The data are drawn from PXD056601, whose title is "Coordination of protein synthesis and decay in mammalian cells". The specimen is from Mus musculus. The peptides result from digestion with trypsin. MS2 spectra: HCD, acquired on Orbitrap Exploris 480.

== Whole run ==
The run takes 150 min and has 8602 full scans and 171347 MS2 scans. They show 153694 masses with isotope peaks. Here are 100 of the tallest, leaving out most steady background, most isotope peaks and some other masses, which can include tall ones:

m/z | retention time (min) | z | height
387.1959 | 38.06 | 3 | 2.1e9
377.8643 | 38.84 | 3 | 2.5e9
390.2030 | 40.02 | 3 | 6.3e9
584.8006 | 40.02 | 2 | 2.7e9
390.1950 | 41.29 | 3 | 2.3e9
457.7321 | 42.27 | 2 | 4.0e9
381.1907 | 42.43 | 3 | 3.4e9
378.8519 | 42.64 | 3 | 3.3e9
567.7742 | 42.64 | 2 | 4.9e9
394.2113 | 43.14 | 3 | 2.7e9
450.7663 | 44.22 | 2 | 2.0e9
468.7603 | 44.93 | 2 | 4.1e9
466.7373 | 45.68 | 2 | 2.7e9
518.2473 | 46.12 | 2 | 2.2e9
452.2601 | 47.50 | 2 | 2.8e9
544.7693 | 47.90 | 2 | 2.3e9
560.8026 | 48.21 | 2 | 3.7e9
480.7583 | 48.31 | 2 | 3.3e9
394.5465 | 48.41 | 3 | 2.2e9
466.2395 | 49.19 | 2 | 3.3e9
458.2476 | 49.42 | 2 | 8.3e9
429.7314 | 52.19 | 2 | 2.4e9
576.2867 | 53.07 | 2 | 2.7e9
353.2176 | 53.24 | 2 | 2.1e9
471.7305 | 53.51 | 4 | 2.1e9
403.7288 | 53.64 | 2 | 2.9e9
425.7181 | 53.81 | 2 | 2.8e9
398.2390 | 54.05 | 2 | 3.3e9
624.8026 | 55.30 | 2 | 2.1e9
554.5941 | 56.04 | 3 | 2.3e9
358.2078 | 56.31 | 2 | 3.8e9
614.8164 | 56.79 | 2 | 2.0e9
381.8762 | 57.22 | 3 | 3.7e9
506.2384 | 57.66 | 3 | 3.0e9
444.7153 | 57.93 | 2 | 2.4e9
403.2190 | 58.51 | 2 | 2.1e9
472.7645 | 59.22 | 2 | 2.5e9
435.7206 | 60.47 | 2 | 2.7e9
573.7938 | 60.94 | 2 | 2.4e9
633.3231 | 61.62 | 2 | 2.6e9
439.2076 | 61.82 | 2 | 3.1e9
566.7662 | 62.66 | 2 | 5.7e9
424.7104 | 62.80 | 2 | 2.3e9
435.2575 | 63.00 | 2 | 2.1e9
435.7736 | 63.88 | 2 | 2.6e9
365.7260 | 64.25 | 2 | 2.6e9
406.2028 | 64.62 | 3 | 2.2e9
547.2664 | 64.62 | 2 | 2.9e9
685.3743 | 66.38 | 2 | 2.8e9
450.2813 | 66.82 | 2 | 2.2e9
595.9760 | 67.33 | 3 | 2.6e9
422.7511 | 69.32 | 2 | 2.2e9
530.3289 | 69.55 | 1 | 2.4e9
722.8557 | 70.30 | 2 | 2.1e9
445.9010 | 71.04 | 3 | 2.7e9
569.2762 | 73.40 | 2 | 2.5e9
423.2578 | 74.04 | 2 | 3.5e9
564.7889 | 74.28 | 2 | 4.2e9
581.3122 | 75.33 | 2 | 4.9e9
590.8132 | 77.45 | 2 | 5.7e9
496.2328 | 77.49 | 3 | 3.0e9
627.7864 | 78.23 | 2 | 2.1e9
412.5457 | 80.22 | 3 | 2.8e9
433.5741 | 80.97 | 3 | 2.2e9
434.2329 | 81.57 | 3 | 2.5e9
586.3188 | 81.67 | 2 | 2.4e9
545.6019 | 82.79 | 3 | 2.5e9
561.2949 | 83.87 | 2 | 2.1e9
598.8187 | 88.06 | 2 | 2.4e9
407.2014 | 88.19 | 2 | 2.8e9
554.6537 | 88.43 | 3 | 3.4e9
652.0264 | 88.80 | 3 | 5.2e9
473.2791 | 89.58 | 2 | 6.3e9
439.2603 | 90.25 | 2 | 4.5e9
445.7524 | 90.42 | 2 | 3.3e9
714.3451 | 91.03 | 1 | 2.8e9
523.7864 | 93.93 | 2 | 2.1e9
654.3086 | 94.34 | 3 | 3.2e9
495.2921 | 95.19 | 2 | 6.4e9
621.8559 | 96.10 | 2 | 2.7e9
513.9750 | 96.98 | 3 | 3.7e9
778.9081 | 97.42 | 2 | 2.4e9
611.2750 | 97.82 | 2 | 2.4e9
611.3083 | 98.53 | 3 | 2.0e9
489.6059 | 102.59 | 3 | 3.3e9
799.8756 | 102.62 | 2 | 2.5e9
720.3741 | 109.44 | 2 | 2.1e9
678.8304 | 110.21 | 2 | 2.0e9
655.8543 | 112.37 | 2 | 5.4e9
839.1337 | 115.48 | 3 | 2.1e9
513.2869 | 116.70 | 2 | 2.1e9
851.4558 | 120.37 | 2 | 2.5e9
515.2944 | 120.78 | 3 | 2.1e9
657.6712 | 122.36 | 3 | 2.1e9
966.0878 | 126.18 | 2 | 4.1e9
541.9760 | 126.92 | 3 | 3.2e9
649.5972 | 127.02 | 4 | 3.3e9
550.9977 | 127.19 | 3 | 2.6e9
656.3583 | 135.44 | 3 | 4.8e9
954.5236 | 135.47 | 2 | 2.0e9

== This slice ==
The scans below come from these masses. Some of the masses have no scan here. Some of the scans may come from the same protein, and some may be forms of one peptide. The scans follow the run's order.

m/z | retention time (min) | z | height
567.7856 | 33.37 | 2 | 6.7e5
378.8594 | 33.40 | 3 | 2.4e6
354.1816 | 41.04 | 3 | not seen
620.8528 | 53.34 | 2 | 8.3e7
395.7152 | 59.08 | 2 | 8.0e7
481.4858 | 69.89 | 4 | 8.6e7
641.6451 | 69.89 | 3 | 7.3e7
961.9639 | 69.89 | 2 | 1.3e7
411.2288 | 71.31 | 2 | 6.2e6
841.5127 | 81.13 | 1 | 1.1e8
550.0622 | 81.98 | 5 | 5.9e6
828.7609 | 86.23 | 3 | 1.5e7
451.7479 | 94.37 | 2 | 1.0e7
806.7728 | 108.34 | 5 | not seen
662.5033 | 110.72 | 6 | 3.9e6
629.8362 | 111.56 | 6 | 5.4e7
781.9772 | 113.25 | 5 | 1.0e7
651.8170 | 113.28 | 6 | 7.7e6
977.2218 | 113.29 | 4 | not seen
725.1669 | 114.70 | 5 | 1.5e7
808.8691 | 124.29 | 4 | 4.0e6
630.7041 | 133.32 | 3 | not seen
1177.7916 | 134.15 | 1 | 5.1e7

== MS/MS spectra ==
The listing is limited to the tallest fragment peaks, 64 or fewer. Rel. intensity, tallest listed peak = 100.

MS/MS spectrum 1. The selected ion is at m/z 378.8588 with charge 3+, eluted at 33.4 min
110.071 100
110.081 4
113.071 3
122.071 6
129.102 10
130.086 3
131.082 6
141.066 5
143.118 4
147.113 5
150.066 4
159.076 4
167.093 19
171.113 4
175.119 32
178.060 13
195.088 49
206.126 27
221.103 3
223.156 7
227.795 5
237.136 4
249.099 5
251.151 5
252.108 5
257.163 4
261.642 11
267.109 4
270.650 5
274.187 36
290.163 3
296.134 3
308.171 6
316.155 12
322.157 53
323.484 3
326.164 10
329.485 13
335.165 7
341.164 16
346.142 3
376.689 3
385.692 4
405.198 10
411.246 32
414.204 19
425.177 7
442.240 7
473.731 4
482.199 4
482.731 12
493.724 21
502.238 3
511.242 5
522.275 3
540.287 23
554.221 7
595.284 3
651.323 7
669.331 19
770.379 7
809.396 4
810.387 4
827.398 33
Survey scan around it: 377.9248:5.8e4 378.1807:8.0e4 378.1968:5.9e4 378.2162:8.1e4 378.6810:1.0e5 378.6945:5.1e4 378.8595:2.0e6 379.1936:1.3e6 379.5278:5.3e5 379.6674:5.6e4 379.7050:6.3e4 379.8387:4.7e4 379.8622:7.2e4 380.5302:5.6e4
Proposed peptide: LGHGTEEHVR
Estimated confidence: almost certain
Explained peaks:
110.071 → H immonium
131.082 → internal GT-CO
141.066 → internal GT-H2O
143.118 → a2+
159.076 → internal GT
167.093 → internal GH-CO
171.113 → b2+
175.119 → y1+
195.088 → internal GH
206.126 → y3++
237.136 → internal HV
249.099 → internal EH-H2O
252.108 → internal GHG
257.163 → y2-NH3+
261.642 → y4-H2O++
267.109 → internal EH
270.650 → y4++
274.187 → y2+
290.163 → b3-H2O+
296.134 → internal HGT
308.171 → b3+
322.157 → y8+++
326.164 → y5-H2O++
335.165 → y5++
341.164 → y9+++
376.689 → y6-H2O++
385.692 → y6++
405.198 → y7-H2O++
411.246 → y3+
414.204 → y7++
425.177 → internal HGTE
473.731 → y8-H2O++
482.731 → y8++
502.238 → y9-H2O++
511.242 → y9++
522.275 → y4-H2O+
540.287 → y4+
595.284 → b6+
651.323 → y5-H2O+
669.331 → y5+
770.379 → y6+
809.396 → y7-H2O+
827.398 → y7+

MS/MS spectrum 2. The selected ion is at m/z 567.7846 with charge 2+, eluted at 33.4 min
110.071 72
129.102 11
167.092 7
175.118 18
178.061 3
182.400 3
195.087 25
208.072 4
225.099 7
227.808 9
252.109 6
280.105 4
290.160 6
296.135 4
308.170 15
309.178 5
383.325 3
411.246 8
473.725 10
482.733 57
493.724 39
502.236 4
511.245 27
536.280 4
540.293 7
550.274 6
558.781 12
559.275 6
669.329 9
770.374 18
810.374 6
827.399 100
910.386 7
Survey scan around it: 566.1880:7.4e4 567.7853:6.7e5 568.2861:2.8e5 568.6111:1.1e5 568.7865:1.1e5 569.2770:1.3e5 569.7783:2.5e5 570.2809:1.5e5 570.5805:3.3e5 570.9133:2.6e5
Same neutral mass as scan 1, in a different charge state and at about the same time. The peaks in common include scan 1's y1+, y3+, y4+, y5+, y6+, y7+, y8++ and y9++.
Proposed peptide: LGHGTEEHVR
Estimated confidence: almost certain
Explained peaks:
110.071 → H immonium
167.092 → internal GH-CO
175.118 → y1+
195.087 → internal GH
252.109 → internal GHG
290.160 → b3-H2O+
296.135 → internal HGT
308.170 → b3+
411.246 → y3+
473.725 → y8-H2O++
482.733 → y8++
502.236 → y9-H2O++
511.245 → y9++
540.293 → y4+
558.781 → precursor-H2O++
559.275 → precursor-NH3++
669.329 → y5+
770.374 → y6+
810.374 → y7-NH3+
827.399 → y7+

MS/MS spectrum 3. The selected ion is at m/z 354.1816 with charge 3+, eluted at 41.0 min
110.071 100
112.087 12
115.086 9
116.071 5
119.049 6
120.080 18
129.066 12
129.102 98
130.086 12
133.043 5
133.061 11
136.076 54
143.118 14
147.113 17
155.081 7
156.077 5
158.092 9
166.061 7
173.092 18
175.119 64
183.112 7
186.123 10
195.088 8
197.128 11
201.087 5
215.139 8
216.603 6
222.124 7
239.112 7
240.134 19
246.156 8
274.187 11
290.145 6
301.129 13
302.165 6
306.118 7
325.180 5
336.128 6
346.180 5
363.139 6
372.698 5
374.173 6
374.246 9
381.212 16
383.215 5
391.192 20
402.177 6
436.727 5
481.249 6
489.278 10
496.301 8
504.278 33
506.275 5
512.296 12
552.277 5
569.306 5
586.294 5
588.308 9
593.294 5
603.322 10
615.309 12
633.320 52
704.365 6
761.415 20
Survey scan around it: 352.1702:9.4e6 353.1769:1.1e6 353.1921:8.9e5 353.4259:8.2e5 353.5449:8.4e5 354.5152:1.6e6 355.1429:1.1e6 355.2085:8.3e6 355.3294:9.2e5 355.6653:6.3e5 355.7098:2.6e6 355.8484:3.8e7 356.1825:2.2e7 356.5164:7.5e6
Proposed peptide: YFTHHSIR
Estimated confidence: highly likely
Explained peaks:
110.071 → H immonium
112.087 → R-NH3 immonium
120.080 → F immonium
136.076 → Y immonium
158.092 → y1-NH3+
175.119 → y1+
325.180 → y5++
512.296 → y4+

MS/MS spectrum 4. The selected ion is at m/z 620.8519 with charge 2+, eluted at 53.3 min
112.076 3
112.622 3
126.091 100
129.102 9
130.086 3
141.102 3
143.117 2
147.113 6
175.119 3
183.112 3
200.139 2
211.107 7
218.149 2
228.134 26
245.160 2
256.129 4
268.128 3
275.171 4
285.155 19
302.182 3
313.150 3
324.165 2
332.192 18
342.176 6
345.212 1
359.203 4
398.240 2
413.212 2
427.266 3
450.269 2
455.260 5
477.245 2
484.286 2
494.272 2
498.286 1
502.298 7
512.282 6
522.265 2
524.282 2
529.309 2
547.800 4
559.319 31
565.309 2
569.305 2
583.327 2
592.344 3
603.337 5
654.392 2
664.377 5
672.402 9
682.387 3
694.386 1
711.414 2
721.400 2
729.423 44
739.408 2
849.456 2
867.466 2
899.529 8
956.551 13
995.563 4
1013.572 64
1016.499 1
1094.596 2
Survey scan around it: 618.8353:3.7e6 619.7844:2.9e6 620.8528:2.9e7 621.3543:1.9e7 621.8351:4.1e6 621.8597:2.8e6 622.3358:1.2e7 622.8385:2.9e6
Proposed peptide: no peptide assigned

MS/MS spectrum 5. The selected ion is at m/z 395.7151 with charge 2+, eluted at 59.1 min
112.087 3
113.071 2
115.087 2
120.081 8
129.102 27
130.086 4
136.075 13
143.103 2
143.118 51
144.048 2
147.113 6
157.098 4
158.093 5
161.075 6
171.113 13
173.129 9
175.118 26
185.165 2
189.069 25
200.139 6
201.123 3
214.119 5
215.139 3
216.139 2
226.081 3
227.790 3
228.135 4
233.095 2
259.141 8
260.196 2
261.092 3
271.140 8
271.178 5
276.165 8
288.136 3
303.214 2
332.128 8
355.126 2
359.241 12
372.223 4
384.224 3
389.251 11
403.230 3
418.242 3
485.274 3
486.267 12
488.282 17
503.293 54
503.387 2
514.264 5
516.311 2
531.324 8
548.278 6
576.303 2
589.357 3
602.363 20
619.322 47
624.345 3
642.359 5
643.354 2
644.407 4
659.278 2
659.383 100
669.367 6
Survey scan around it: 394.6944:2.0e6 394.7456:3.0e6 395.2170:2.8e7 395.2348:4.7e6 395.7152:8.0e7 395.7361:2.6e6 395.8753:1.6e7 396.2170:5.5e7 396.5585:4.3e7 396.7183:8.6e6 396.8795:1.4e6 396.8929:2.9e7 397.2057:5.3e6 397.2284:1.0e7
Proposed peptide: MGVNLTR
Estimated confidence: almost certain
Explained peaks:
112.087 → R-NH3 immonium
129.102 → internal GV-CO
157.098 → internal GV
158.093 → y1-NH3+
161.075 → a2+
175.118 → y1+
189.069 → b2+
200.139 → internal NL-CO
214.119 → internal VN
215.139 → internal LT
228.135 → internal NL
259.141 → y2-NH3+
271.140 → internal GVN
276.165 → y2+
288.136 → b3+
372.223 → y3-NH3+
384.224 → internal GVNL
389.251 → y3+
486.267 → y4-NH3+
503.293 → y4+
602.363 → y5+
642.359 → y6-NH3+
659.383 → y6+

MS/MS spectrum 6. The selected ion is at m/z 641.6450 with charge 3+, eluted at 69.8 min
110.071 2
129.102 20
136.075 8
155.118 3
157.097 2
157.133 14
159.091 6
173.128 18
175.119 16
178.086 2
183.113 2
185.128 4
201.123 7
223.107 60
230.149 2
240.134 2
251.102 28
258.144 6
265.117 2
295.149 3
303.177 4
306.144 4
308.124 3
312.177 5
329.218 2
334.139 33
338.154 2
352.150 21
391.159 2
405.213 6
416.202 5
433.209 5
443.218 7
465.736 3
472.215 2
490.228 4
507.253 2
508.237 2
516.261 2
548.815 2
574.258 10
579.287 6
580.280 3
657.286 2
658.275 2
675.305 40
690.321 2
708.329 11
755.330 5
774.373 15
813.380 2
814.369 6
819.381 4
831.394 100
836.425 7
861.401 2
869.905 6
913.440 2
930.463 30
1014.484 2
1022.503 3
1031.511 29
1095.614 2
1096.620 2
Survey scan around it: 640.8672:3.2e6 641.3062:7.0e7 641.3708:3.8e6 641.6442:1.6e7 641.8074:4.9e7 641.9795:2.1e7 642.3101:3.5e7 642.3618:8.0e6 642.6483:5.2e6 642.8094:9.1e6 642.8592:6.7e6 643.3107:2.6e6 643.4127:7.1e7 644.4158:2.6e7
Proposed peptide: AITKDENEWKEFEQR
Estimated confidence: highly likely
Explained peaks:
157.133 → a2+
159.091 → W immonium
175.119 → y1+
185.128 → b2+
303.177 → y2+
579.287 → y4+
690.321 → y5-H2O+
708.329 → y5+
755.330 → y11++
819.381 → y12++
836.425 → y6+
869.905 → y13++
1022.503 → y7+
Another precursor seems to contribute: SYTVGVTMMHR (2+, m/z 641.31): b2+ 251.102, y2+ 312.177, b3+ 352.150, y3+ 443.218, b5+ 508.237, y4+ 574.258, y5+ 675.305, y6+ 774.373, y7+ 831.394, y8+ 930.463, y9+ 1031.511

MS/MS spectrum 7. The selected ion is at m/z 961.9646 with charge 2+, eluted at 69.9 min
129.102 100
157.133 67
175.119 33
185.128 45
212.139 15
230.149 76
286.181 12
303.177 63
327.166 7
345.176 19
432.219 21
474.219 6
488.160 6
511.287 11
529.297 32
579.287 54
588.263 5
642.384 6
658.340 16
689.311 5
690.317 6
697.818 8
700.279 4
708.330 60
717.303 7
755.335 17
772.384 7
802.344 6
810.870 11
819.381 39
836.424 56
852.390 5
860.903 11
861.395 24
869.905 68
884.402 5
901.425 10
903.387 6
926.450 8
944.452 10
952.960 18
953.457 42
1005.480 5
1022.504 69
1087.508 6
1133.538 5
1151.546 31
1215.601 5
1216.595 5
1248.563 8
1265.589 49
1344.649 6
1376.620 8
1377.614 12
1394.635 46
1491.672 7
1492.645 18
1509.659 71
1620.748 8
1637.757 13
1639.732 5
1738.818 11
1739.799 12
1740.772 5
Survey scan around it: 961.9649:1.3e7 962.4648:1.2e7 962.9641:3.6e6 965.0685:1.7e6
Same neutral mass as scan 6, in a different charge state and at about the same time. The peaks in common include scan 6's y2+, y4+, y5+, y6+, y7+, y11++, y12++ and y13++.
Proposed peptide: AITKDENEWKEFEQR
Estimated confidence: almost certain
Explained peaks:
157.133 → a2+
175.119 → y1+
185.128 → b2+
212.139 → internal TK-H2O
230.149 → internal TK
303.177 → y2+
327.166 → internal TKD-H2O
345.176 → internal TKD
432.219 → y3+
474.219 → internal TKDE
488.160 → internal DENE
511.287 → b5-H2O+
529.297 → b5+
579.287 → y4+
658.340 → b6+
689.311 → y10-NH3++
690.317 → y5-H2O+
697.818 → y10++
708.330 → y5+
755.335 → y11++
772.384 → b7+
819.381 → y12++
836.424 → y6+
860.903 → y13-H2O++
861.395 → y13-NH3++
869.905 → y13++
884.402 → b8-NH3+
901.425 → b8+
926.450 → y14++
952.960 → precursor-H2O++
953.457 → precursor-NH3++
1005.480 → y7-NH3+
1022.504 → y7+
1087.508 → b9+
1133.538 → y8-H2O+
1151.546 → y8+
1215.601 → b10+
1216.595 → b10+ iso1
1248.563 → y9-NH3+
1265.589 → y9+
1344.649 → b11+
1376.620 → y10-H2O+
1377.614 → y10-NH3+
1394.635 → y10+
1492.645 → y11-NH3+
1509.659 → y11+
1620.748 → b13+
1637.757 → y12+

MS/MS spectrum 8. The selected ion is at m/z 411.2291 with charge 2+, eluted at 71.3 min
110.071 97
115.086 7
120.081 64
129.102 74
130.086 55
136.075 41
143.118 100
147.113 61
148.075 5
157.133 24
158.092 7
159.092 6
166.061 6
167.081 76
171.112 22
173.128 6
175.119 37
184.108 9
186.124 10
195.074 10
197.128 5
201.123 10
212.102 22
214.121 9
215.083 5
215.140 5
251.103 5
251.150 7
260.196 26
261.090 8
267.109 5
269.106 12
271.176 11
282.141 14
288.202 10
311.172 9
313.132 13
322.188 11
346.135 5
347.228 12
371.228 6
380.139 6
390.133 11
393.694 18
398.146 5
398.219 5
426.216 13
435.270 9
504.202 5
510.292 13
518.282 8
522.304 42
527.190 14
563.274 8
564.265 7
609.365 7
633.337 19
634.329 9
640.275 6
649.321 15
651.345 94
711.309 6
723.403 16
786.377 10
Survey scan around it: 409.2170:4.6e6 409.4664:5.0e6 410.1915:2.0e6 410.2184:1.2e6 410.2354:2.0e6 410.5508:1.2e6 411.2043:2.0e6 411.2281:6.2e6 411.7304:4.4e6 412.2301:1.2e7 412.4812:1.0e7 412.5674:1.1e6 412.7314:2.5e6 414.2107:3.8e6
Proposed peptide: AVESFLR
Estimated confidence: highly likely
Explained peaks:
120.081 → F immonium
143.118 → a2+
158.092 → y1-NH3+
171.112 → b2+
175.119 → y1+
271.176 → y2-NH3+
282.141 → b3-H2O+
288.202 → y2+
435.270 → y3+
522.304 → y4+
633.337 → y5-H2O+
651.345 → y5+

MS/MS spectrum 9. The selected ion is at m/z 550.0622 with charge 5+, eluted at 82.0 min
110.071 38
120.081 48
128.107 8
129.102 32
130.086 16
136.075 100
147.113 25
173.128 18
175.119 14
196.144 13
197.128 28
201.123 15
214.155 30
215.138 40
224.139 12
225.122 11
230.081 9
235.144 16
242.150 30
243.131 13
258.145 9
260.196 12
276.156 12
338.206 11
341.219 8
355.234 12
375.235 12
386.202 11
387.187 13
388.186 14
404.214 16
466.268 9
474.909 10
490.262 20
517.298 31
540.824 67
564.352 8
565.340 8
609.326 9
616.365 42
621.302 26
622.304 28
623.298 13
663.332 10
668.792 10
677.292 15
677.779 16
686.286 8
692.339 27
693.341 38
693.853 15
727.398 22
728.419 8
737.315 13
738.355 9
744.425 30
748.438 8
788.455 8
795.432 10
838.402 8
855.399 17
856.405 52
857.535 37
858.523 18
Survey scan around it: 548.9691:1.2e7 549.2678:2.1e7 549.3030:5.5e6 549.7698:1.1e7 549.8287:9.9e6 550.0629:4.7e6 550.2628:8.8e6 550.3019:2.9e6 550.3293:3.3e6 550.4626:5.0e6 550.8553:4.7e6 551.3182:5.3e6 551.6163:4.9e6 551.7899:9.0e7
Proposed peptide: VTGVHEEATEEDIHDKFAEYGEIK
Estimated confidence: more likely than not
Explained peaks:
110.071 → H immonium
120.081 → F immonium
129.102 → y1-H2O+
130.086 → y1-NH3+
136.075 → Y immonium
147.113 → y1+
173.128 → a2+
201.123 → b2+
258.145 → b3+
260.196 → y2+
609.326 → y5+
738.355 → y6+
838.402 → y14-H2O++

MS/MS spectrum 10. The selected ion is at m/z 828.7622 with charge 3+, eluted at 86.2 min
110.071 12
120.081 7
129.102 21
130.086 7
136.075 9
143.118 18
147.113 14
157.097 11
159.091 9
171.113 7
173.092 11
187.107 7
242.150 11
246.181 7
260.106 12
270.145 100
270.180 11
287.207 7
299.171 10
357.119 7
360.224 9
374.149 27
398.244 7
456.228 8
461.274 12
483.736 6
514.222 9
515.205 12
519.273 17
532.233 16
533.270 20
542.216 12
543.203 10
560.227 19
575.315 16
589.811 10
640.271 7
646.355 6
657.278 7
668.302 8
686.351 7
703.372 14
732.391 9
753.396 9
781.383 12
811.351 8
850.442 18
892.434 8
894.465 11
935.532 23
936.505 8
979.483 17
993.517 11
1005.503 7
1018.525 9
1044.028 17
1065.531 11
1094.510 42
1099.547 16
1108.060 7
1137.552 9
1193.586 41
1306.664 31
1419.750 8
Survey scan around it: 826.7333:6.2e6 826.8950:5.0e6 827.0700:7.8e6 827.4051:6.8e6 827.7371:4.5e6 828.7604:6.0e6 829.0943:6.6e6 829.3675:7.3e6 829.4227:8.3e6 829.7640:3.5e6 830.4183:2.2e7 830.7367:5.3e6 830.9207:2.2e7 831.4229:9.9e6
Proposed peptide: VGIQTDEKGHILVDEFQNTNVK
Estimated confidence: almost certain
Explained peaks:
110.071 → H immonium
120.081 → F immonium
129.102 → a2+
130.086 → y1-NH3+
143.118 → internal GI-CO
147.113 → y1+
157.097 → b2+
171.113 → internal GI
242.150 → internal IQ
246.181 → y2+
270.180 → b3+
299.171 → internal GIQ
360.224 → y3+
398.244 → b4+
456.228 → b9-NH3++
461.274 → y4+
533.270 → b10++
575.315 → y5+
589.811 → b11++
646.355 → b12++
686.351 → y6-NH3+
703.372 → y6+
753.396 → b14++
850.442 → y7+
979.483 → y8+
1044.028 → y18++
1065.531 → b10+
1094.510 → y9+
1099.547 → y19-NH3++
1108.060 → y19++
1193.586 → y10+
1306.664 → y11+
1419.750 → y12+

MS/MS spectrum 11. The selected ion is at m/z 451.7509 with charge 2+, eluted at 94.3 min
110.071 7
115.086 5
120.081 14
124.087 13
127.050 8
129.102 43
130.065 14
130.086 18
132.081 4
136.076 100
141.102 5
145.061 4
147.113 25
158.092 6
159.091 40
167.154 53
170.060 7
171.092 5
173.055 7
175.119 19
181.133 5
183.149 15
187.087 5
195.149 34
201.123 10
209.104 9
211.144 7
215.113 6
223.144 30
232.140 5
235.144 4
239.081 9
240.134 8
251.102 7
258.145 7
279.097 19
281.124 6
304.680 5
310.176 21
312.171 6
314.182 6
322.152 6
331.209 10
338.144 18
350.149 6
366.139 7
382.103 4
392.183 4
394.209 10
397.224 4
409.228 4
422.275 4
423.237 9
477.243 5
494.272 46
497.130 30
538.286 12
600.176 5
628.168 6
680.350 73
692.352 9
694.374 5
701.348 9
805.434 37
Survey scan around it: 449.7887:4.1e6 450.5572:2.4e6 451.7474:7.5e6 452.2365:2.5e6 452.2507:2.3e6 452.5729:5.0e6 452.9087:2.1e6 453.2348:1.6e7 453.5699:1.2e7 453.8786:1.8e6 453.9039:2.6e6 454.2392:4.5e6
Proposed peptide: ISHHPVGR
Estimated confidence: less likely
Competing matches: SGPRPPYK picked at isotope +1, less likely
Different peptides fit this precursor.
Explained peaks for the first candidate:
110.071 → H immonium
158.092 → y1-NH3+
175.119 → y1+
201.123 → b2+
215.113 → y2-NH3+
232.140 → y2+
314.182 → y3-NH3+
331.209 → y3+

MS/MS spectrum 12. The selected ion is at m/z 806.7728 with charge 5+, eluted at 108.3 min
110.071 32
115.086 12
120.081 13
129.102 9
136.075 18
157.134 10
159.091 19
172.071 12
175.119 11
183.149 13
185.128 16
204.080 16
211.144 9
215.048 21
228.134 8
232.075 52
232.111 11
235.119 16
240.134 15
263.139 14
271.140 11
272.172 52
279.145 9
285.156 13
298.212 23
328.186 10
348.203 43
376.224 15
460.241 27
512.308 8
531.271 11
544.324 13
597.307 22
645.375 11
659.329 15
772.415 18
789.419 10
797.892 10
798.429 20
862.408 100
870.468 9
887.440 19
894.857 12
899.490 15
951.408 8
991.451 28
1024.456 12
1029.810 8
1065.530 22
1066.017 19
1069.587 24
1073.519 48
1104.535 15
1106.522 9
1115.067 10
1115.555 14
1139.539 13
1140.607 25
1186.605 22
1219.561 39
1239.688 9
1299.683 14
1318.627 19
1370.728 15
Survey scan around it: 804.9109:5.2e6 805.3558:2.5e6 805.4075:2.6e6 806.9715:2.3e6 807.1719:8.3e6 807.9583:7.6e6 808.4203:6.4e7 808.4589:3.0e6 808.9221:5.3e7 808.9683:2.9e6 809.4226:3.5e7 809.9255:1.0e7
Proposed peptide: AC(cam)VNGIAWAPHSSC(cam)HIC(cam)TAADDHQALIWDIQQMPR
Estimated confidence: highly likely
Explained peaks:
110.071 → H immonium
159.091 → W immonium
175.119 → y1+
204.080 → a2+
232.075 → b2+
271.140 → internal VNG
272.172 → y2+
285.156 → internal NGI
298.212 → internal ALI
531.271 → y4+
659.329 → y5+
772.415 → y6+
887.440 → y7+
1029.810 → y26+++
1073.519 → y8+
1186.605 → y9+
1299.683 → y10+
1370.728 → y11+

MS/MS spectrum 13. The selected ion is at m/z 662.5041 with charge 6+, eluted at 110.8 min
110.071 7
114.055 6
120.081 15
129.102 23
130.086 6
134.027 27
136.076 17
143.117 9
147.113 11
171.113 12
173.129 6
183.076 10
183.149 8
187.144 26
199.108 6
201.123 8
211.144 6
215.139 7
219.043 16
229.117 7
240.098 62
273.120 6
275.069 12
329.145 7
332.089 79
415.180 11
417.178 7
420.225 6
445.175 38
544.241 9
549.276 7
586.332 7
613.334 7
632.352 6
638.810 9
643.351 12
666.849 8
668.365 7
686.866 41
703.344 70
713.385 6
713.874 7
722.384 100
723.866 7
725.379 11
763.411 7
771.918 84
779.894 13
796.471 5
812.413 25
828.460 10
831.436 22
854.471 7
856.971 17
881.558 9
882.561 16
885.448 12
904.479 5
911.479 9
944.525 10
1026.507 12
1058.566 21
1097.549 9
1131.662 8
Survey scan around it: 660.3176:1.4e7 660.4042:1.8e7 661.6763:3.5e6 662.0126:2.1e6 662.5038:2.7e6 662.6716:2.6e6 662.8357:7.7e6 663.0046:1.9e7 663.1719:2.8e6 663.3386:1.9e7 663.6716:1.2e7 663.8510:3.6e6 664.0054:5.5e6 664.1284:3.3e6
Proposed peptide: QDSKLDYDNIPTVVFSHPPIGTVGLTEDEAVHKYGK
Estimated confidence: about even
Explained peaks:
110.071 → H immonium
120.081 → F immonium
129.102 → y1-H2O+
130.086 → y1-NH3+
136.076 → Y immonium
147.113 → y1+
632.352 → y5+
638.810 → y11++
723.866 → y13++

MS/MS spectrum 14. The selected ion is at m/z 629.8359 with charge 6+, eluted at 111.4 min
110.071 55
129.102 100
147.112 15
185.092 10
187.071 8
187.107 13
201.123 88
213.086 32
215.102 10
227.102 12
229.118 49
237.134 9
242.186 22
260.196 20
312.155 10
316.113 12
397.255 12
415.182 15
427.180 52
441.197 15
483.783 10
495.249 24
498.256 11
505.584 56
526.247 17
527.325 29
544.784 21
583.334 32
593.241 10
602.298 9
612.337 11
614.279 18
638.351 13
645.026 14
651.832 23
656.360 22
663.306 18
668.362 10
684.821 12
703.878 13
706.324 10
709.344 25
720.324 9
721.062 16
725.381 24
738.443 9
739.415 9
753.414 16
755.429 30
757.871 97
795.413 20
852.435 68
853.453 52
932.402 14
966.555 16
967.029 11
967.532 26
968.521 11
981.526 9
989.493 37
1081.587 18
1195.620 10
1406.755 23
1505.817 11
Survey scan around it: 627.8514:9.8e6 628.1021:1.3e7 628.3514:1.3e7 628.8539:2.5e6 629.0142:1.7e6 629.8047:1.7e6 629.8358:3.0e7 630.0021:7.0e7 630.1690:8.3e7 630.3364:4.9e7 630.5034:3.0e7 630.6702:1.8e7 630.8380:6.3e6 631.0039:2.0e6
Proposed peptide: not identified

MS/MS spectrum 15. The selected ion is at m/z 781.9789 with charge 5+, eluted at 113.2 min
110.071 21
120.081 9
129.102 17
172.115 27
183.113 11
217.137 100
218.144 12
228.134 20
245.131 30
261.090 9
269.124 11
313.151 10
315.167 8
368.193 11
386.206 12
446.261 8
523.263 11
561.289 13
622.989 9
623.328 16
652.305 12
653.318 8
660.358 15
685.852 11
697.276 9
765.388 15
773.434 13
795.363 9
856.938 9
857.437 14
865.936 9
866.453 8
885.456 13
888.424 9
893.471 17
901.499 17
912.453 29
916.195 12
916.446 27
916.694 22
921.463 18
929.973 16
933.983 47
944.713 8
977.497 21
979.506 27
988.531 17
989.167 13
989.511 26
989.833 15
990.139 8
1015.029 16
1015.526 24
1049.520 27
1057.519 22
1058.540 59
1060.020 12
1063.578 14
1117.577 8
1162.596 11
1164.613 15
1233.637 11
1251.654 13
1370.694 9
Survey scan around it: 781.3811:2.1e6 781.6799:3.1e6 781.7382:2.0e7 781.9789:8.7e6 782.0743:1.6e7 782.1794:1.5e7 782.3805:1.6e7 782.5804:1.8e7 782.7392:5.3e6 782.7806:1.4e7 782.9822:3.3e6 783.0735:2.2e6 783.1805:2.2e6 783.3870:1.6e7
Proposed peptide: MLLDSEDHPGQLKDNVC(cam)SPGGATIHALHFLESGGFR
Estimated confidence: highly likely
Explained peaks:
110.071 → H immonium
120.081 → F immonium
217.137 → a2+
245.131 → b2+
523.263 → y5+
622.989 → y18+++
623.328 → y18+++ iso1
652.305 → y6+
685.852 → y12++
765.388 → y7+
856.938 → y16++
857.437 → y16++ iso1
885.456 → y17++
888.424 → b16-NH3++
912.453 → y8+
933.983 → y18++
977.497 → y19++
989.167 → y28+++
1049.520 → y9+
1057.519 → y20++
1162.596 → y10+
1233.637 → y11+
1370.694 → y12+
Another precursor seems to contribute: GAVSAVQQELDKESGALVDEVAK (3+, m/z 781.74): b3+ 228.134, b4+ 315.167, y4+ 446.261, y5+ 561.289, y6+ 660.358, y7+ 773.434, y9+ 901.499, y10+ 988.531, y11+ 1117.577

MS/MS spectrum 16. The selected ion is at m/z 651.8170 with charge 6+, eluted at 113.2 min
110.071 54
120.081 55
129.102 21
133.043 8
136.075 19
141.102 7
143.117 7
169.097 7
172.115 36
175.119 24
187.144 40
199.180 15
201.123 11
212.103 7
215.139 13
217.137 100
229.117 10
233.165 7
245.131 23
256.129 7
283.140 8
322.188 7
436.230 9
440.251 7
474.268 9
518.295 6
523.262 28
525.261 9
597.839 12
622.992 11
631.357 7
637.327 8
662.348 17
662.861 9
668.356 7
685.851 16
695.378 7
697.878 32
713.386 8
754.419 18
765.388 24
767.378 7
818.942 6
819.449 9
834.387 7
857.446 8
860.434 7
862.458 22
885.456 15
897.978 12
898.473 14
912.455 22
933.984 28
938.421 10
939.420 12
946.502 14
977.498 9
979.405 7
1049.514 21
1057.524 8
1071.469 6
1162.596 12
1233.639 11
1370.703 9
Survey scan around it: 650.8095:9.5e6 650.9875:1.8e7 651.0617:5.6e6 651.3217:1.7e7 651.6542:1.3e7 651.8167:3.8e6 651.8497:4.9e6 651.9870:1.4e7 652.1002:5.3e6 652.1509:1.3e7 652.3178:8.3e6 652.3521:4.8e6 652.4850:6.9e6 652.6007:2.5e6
Same neutral mass as scan 15, in a different charge state and at about the same time. The peaks in common include that scan's y11+, y12+, y12++, y17++, y18++, y18+++, y19++ and y20++.
Proposed peptide: MLLDSEDHPGQLKDNVC(cam)SPGGATIHALHFLESGGFR
Estimated confidence: highly likely
Explained peaks:
110.071 → H immonium
120.081 → F immonium
133.043 → C(cam) immonium
175.119 → y1+
187.144 → internal TI-CO
201.123 → internal LD-CO
212.103 → internal PGG
215.139 → internal TI
217.137 → a2+
229.117 → internal LD
245.131 → b2+
283.140 → internal PGQ
322.188 → y2+
436.230 → y4+
523.262 → y5+
525.261 → y9++
622.992 → y18+++
685.851 → y12++
765.388 → y7+
885.456 → y17++
912.455 → y8+
933.984 → y18++
977.498 → y19++
1049.514 → y9+
1057.524 → y20++
1162.596 → y10+
1233.639 → y11+
1370.703 → y12+

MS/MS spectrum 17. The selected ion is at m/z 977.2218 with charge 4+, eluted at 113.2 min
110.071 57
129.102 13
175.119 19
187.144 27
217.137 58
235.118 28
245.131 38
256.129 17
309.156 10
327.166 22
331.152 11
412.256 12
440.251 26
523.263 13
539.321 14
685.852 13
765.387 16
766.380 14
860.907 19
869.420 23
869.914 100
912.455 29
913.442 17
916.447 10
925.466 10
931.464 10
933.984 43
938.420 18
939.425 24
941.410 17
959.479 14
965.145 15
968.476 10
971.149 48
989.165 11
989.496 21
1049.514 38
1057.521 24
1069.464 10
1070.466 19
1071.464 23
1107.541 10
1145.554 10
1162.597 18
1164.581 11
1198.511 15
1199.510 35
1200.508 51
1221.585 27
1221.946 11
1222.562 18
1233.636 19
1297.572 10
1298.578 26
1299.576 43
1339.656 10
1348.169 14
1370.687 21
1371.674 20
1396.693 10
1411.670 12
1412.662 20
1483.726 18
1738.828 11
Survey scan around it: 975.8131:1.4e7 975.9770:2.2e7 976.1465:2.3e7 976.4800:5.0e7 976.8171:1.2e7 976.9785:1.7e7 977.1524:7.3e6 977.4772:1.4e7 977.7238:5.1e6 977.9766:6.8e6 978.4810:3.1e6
Same neutral mass as scan 15, at another charge and at about the same time. Shared peaks include that scan's y9+, y10+, y11+, y12+, y12++, y18++, y20++ and y28+++.
Proposed peptide: MLLDSEDHPGQLKDNVC(cam)SPGGATIHALHFLESGGFR
Estimated confidence: highly likely
Explained peaks:
110.071 → H immonium
175.119 → y1+
217.137 → a2+
245.131 → b2+
523.263 → y5+
685.852 → y12++
765.387 → y7+
912.455 → y8+
925.466 → y18-NH3++
933.984 → y18++
941.410 → b8+
989.165 → y28+++
989.496 → y28+++ iso1
1049.514 → y9+
1057.521 → y20++
1162.597 → y10+
1221.585 → y23++
1233.636 → y11+
1370.687 → y12+

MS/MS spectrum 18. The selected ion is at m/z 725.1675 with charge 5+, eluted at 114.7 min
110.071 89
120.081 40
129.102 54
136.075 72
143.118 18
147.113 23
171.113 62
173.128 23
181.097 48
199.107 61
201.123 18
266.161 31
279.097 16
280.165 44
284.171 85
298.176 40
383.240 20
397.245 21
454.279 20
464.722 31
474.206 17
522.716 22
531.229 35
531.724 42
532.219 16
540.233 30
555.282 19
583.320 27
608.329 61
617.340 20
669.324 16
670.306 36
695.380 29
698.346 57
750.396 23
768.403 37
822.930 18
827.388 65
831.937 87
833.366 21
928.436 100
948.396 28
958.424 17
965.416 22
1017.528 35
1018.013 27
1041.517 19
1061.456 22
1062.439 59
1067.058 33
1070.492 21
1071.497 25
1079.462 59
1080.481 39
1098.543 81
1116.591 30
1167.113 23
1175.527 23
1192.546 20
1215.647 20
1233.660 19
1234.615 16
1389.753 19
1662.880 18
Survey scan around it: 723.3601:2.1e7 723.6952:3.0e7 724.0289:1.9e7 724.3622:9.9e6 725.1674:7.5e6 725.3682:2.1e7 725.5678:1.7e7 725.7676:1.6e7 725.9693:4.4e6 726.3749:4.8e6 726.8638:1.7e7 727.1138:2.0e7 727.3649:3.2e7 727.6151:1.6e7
Proposed peptide: QDSKLDYDNIPTVVFSHPPIGTVGLTEDEAVHK
Estimated confidence: almost certain
Explained peaks:
110.071 → H immonium
120.081 → F immonium
129.102 → y1-H2O+
136.075 → Y immonium
143.118 → internal IG-CO
147.113 → y1+
171.113 → internal IG
173.128 → internal TV-CO
181.097 → internal PT-H2O
199.107 → internal PT
201.123 → internal TV
266.161 → y2-H2O+
279.097 → internal DY
280.165 → internal PTV-H2O
284.171 → y2+
298.176 → internal PTV
383.240 → y3+
397.245 → internal PTVV
454.279 → y4+
464.722 → y8++
474.206 → b8-H2O++
531.229 → b9-H2O++
531.724 → b9-NH3++
540.233 → b9++
555.282 → b5-NH3+
583.320 → y5+
669.324 → b6-H2O+
670.306 → b6-NH3+
698.346 → y6+
822.930 → y16-H2O++
827.388 → y7+
831.937 → y16++
833.366 → b7-NH3+
928.436 → y8+
948.396 → b8-NH3+
965.416 → b8+
1041.517 → y9+
1061.456 → b9-H2O+
1062.439 → b9-NH3+
1067.058 → y20++
1079.462 → b9+
1098.543 → y10+
1116.591 → y21++
1167.113 → y22++
1175.527 → b10-NH3+
1192.546 → b10+
1662.880 → y16+

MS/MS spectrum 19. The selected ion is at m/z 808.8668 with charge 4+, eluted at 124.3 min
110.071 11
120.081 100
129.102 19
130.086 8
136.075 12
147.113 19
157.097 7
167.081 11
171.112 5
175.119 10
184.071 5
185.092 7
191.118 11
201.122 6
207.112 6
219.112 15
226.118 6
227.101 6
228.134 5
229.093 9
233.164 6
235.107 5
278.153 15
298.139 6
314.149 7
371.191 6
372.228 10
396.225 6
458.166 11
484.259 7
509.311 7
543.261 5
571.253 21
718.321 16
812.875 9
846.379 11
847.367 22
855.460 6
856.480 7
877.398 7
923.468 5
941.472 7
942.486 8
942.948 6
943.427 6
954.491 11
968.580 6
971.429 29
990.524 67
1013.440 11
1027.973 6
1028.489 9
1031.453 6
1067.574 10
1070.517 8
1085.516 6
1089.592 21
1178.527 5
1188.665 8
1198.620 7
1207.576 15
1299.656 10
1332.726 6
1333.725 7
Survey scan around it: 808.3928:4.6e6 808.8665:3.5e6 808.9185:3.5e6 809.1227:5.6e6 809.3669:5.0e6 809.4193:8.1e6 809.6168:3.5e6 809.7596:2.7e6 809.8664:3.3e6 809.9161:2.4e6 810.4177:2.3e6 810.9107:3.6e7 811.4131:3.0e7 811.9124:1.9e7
Proposed peptide: unassigned

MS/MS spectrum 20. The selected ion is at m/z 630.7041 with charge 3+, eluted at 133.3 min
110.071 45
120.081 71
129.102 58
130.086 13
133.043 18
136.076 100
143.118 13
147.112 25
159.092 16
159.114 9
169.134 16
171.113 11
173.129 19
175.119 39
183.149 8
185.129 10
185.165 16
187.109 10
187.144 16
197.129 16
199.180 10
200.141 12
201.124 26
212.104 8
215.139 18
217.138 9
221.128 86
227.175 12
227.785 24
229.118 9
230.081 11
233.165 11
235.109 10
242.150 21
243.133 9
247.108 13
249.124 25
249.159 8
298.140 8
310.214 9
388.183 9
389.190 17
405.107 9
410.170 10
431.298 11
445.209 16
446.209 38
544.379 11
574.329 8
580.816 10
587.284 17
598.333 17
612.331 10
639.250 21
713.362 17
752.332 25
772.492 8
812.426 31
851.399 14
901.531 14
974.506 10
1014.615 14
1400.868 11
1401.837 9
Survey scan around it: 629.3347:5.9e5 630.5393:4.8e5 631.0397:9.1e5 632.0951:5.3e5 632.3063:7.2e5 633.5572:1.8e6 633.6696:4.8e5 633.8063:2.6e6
Proposed peptide: TFLQTATLIEDILGVKK
Estimated confidence: highly likely
Explained peaks:
120.081 → F immonium
129.102 → y1-H2O+
130.086 → y1-NH3+
147.112 → y1+
221.128 → a2+
249.124 → b2+
431.298 → y4+
544.379 → y5+
772.492 → y7+
901.531 → y8+
1014.615 → y9+

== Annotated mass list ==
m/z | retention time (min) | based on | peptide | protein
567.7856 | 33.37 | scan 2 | LGHGTEEHVR | Herc2
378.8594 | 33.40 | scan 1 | LGHGTEEHVR | Herc2
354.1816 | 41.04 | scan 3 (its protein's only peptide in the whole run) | YFTHHSIR | Atp13a3 (rests on one peptide)
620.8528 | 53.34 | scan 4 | not assigned | -
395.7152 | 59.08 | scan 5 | MGVNLTR | Pycr2
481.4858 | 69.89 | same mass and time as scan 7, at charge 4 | AITKDENEWKEFEQR | Cdv3
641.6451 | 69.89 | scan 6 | AITKDENEWKEFEQR | Cdv3
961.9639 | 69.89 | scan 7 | AITKDENEWKEFEQR | Cdv3
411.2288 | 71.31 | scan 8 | AVESFLR | Trpc4ap (or a close relative)
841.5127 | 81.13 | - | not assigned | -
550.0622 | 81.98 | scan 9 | VTGVHEEATEEDIHDKFAEYGEIK (uncertain) | Rbm8a, if the peptide is right
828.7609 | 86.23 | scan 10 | VGIQTDEKGHILVDEFQNTNVK | Gsr
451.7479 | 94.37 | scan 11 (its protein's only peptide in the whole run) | ISHHPVGR (only a guess) | Gnb1l, if the peptide is right (rests on one peptide)
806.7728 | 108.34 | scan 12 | AC(cam)VNGIAWAPHSSC(cam)HIC(cam)TAADDHQALIWDIQQMPR | Dcaf7
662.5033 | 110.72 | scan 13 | QDSKLDYDNIPTVVFSHPPIGTVGLTEDEAVHKYGK (uncertain) | Gsr, if the peptide is right
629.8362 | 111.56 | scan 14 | not assigned | -
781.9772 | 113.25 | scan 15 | MLLDSEDHPGQLKDNVC(cam)SPGGATIHALHFLESGGFR | Pycr2
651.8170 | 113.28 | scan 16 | MLLDSEDHPGQLKDNVC(cam)SPGGATIHALHFLESGGFR | Pycr2
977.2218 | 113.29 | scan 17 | MLLDSEDHPGQLKDNVC(cam)SPGGATIHALHFLESGGFR | Pycr2
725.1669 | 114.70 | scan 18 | QDSKLDYDNIPTVVFSHPPIGTVGLTEDEAVHK | Gsr
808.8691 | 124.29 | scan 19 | not assigned | -
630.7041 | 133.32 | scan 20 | TFLQTATLIEDILGVKK | Trpc4ap
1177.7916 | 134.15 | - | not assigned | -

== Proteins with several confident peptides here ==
- Scans 5, 15, 16 and 17: 2 peptides of Pyrroline-5-carboxylate reductase 2 (Pycr2, Q922Q4). These scans cover residues 48-54 and 216-251 of its 320 residues.
- Scans 8 and 20: 2 peptides of Short transient receptor potential channel 4-associated protein (Trpc4ap, Q9JLV2). These scans cover residues 203-219 and 538-544 of its 797 residues. 1 of the peptides could also come from a close relative.
- Scans 10 and 18: 2 peptides of Glutathione reductase, mitochondrial (Gsr, P47791). These scans cover residues 325-346 and 380-412 of its 500 residues. Scan 13 may belong here too.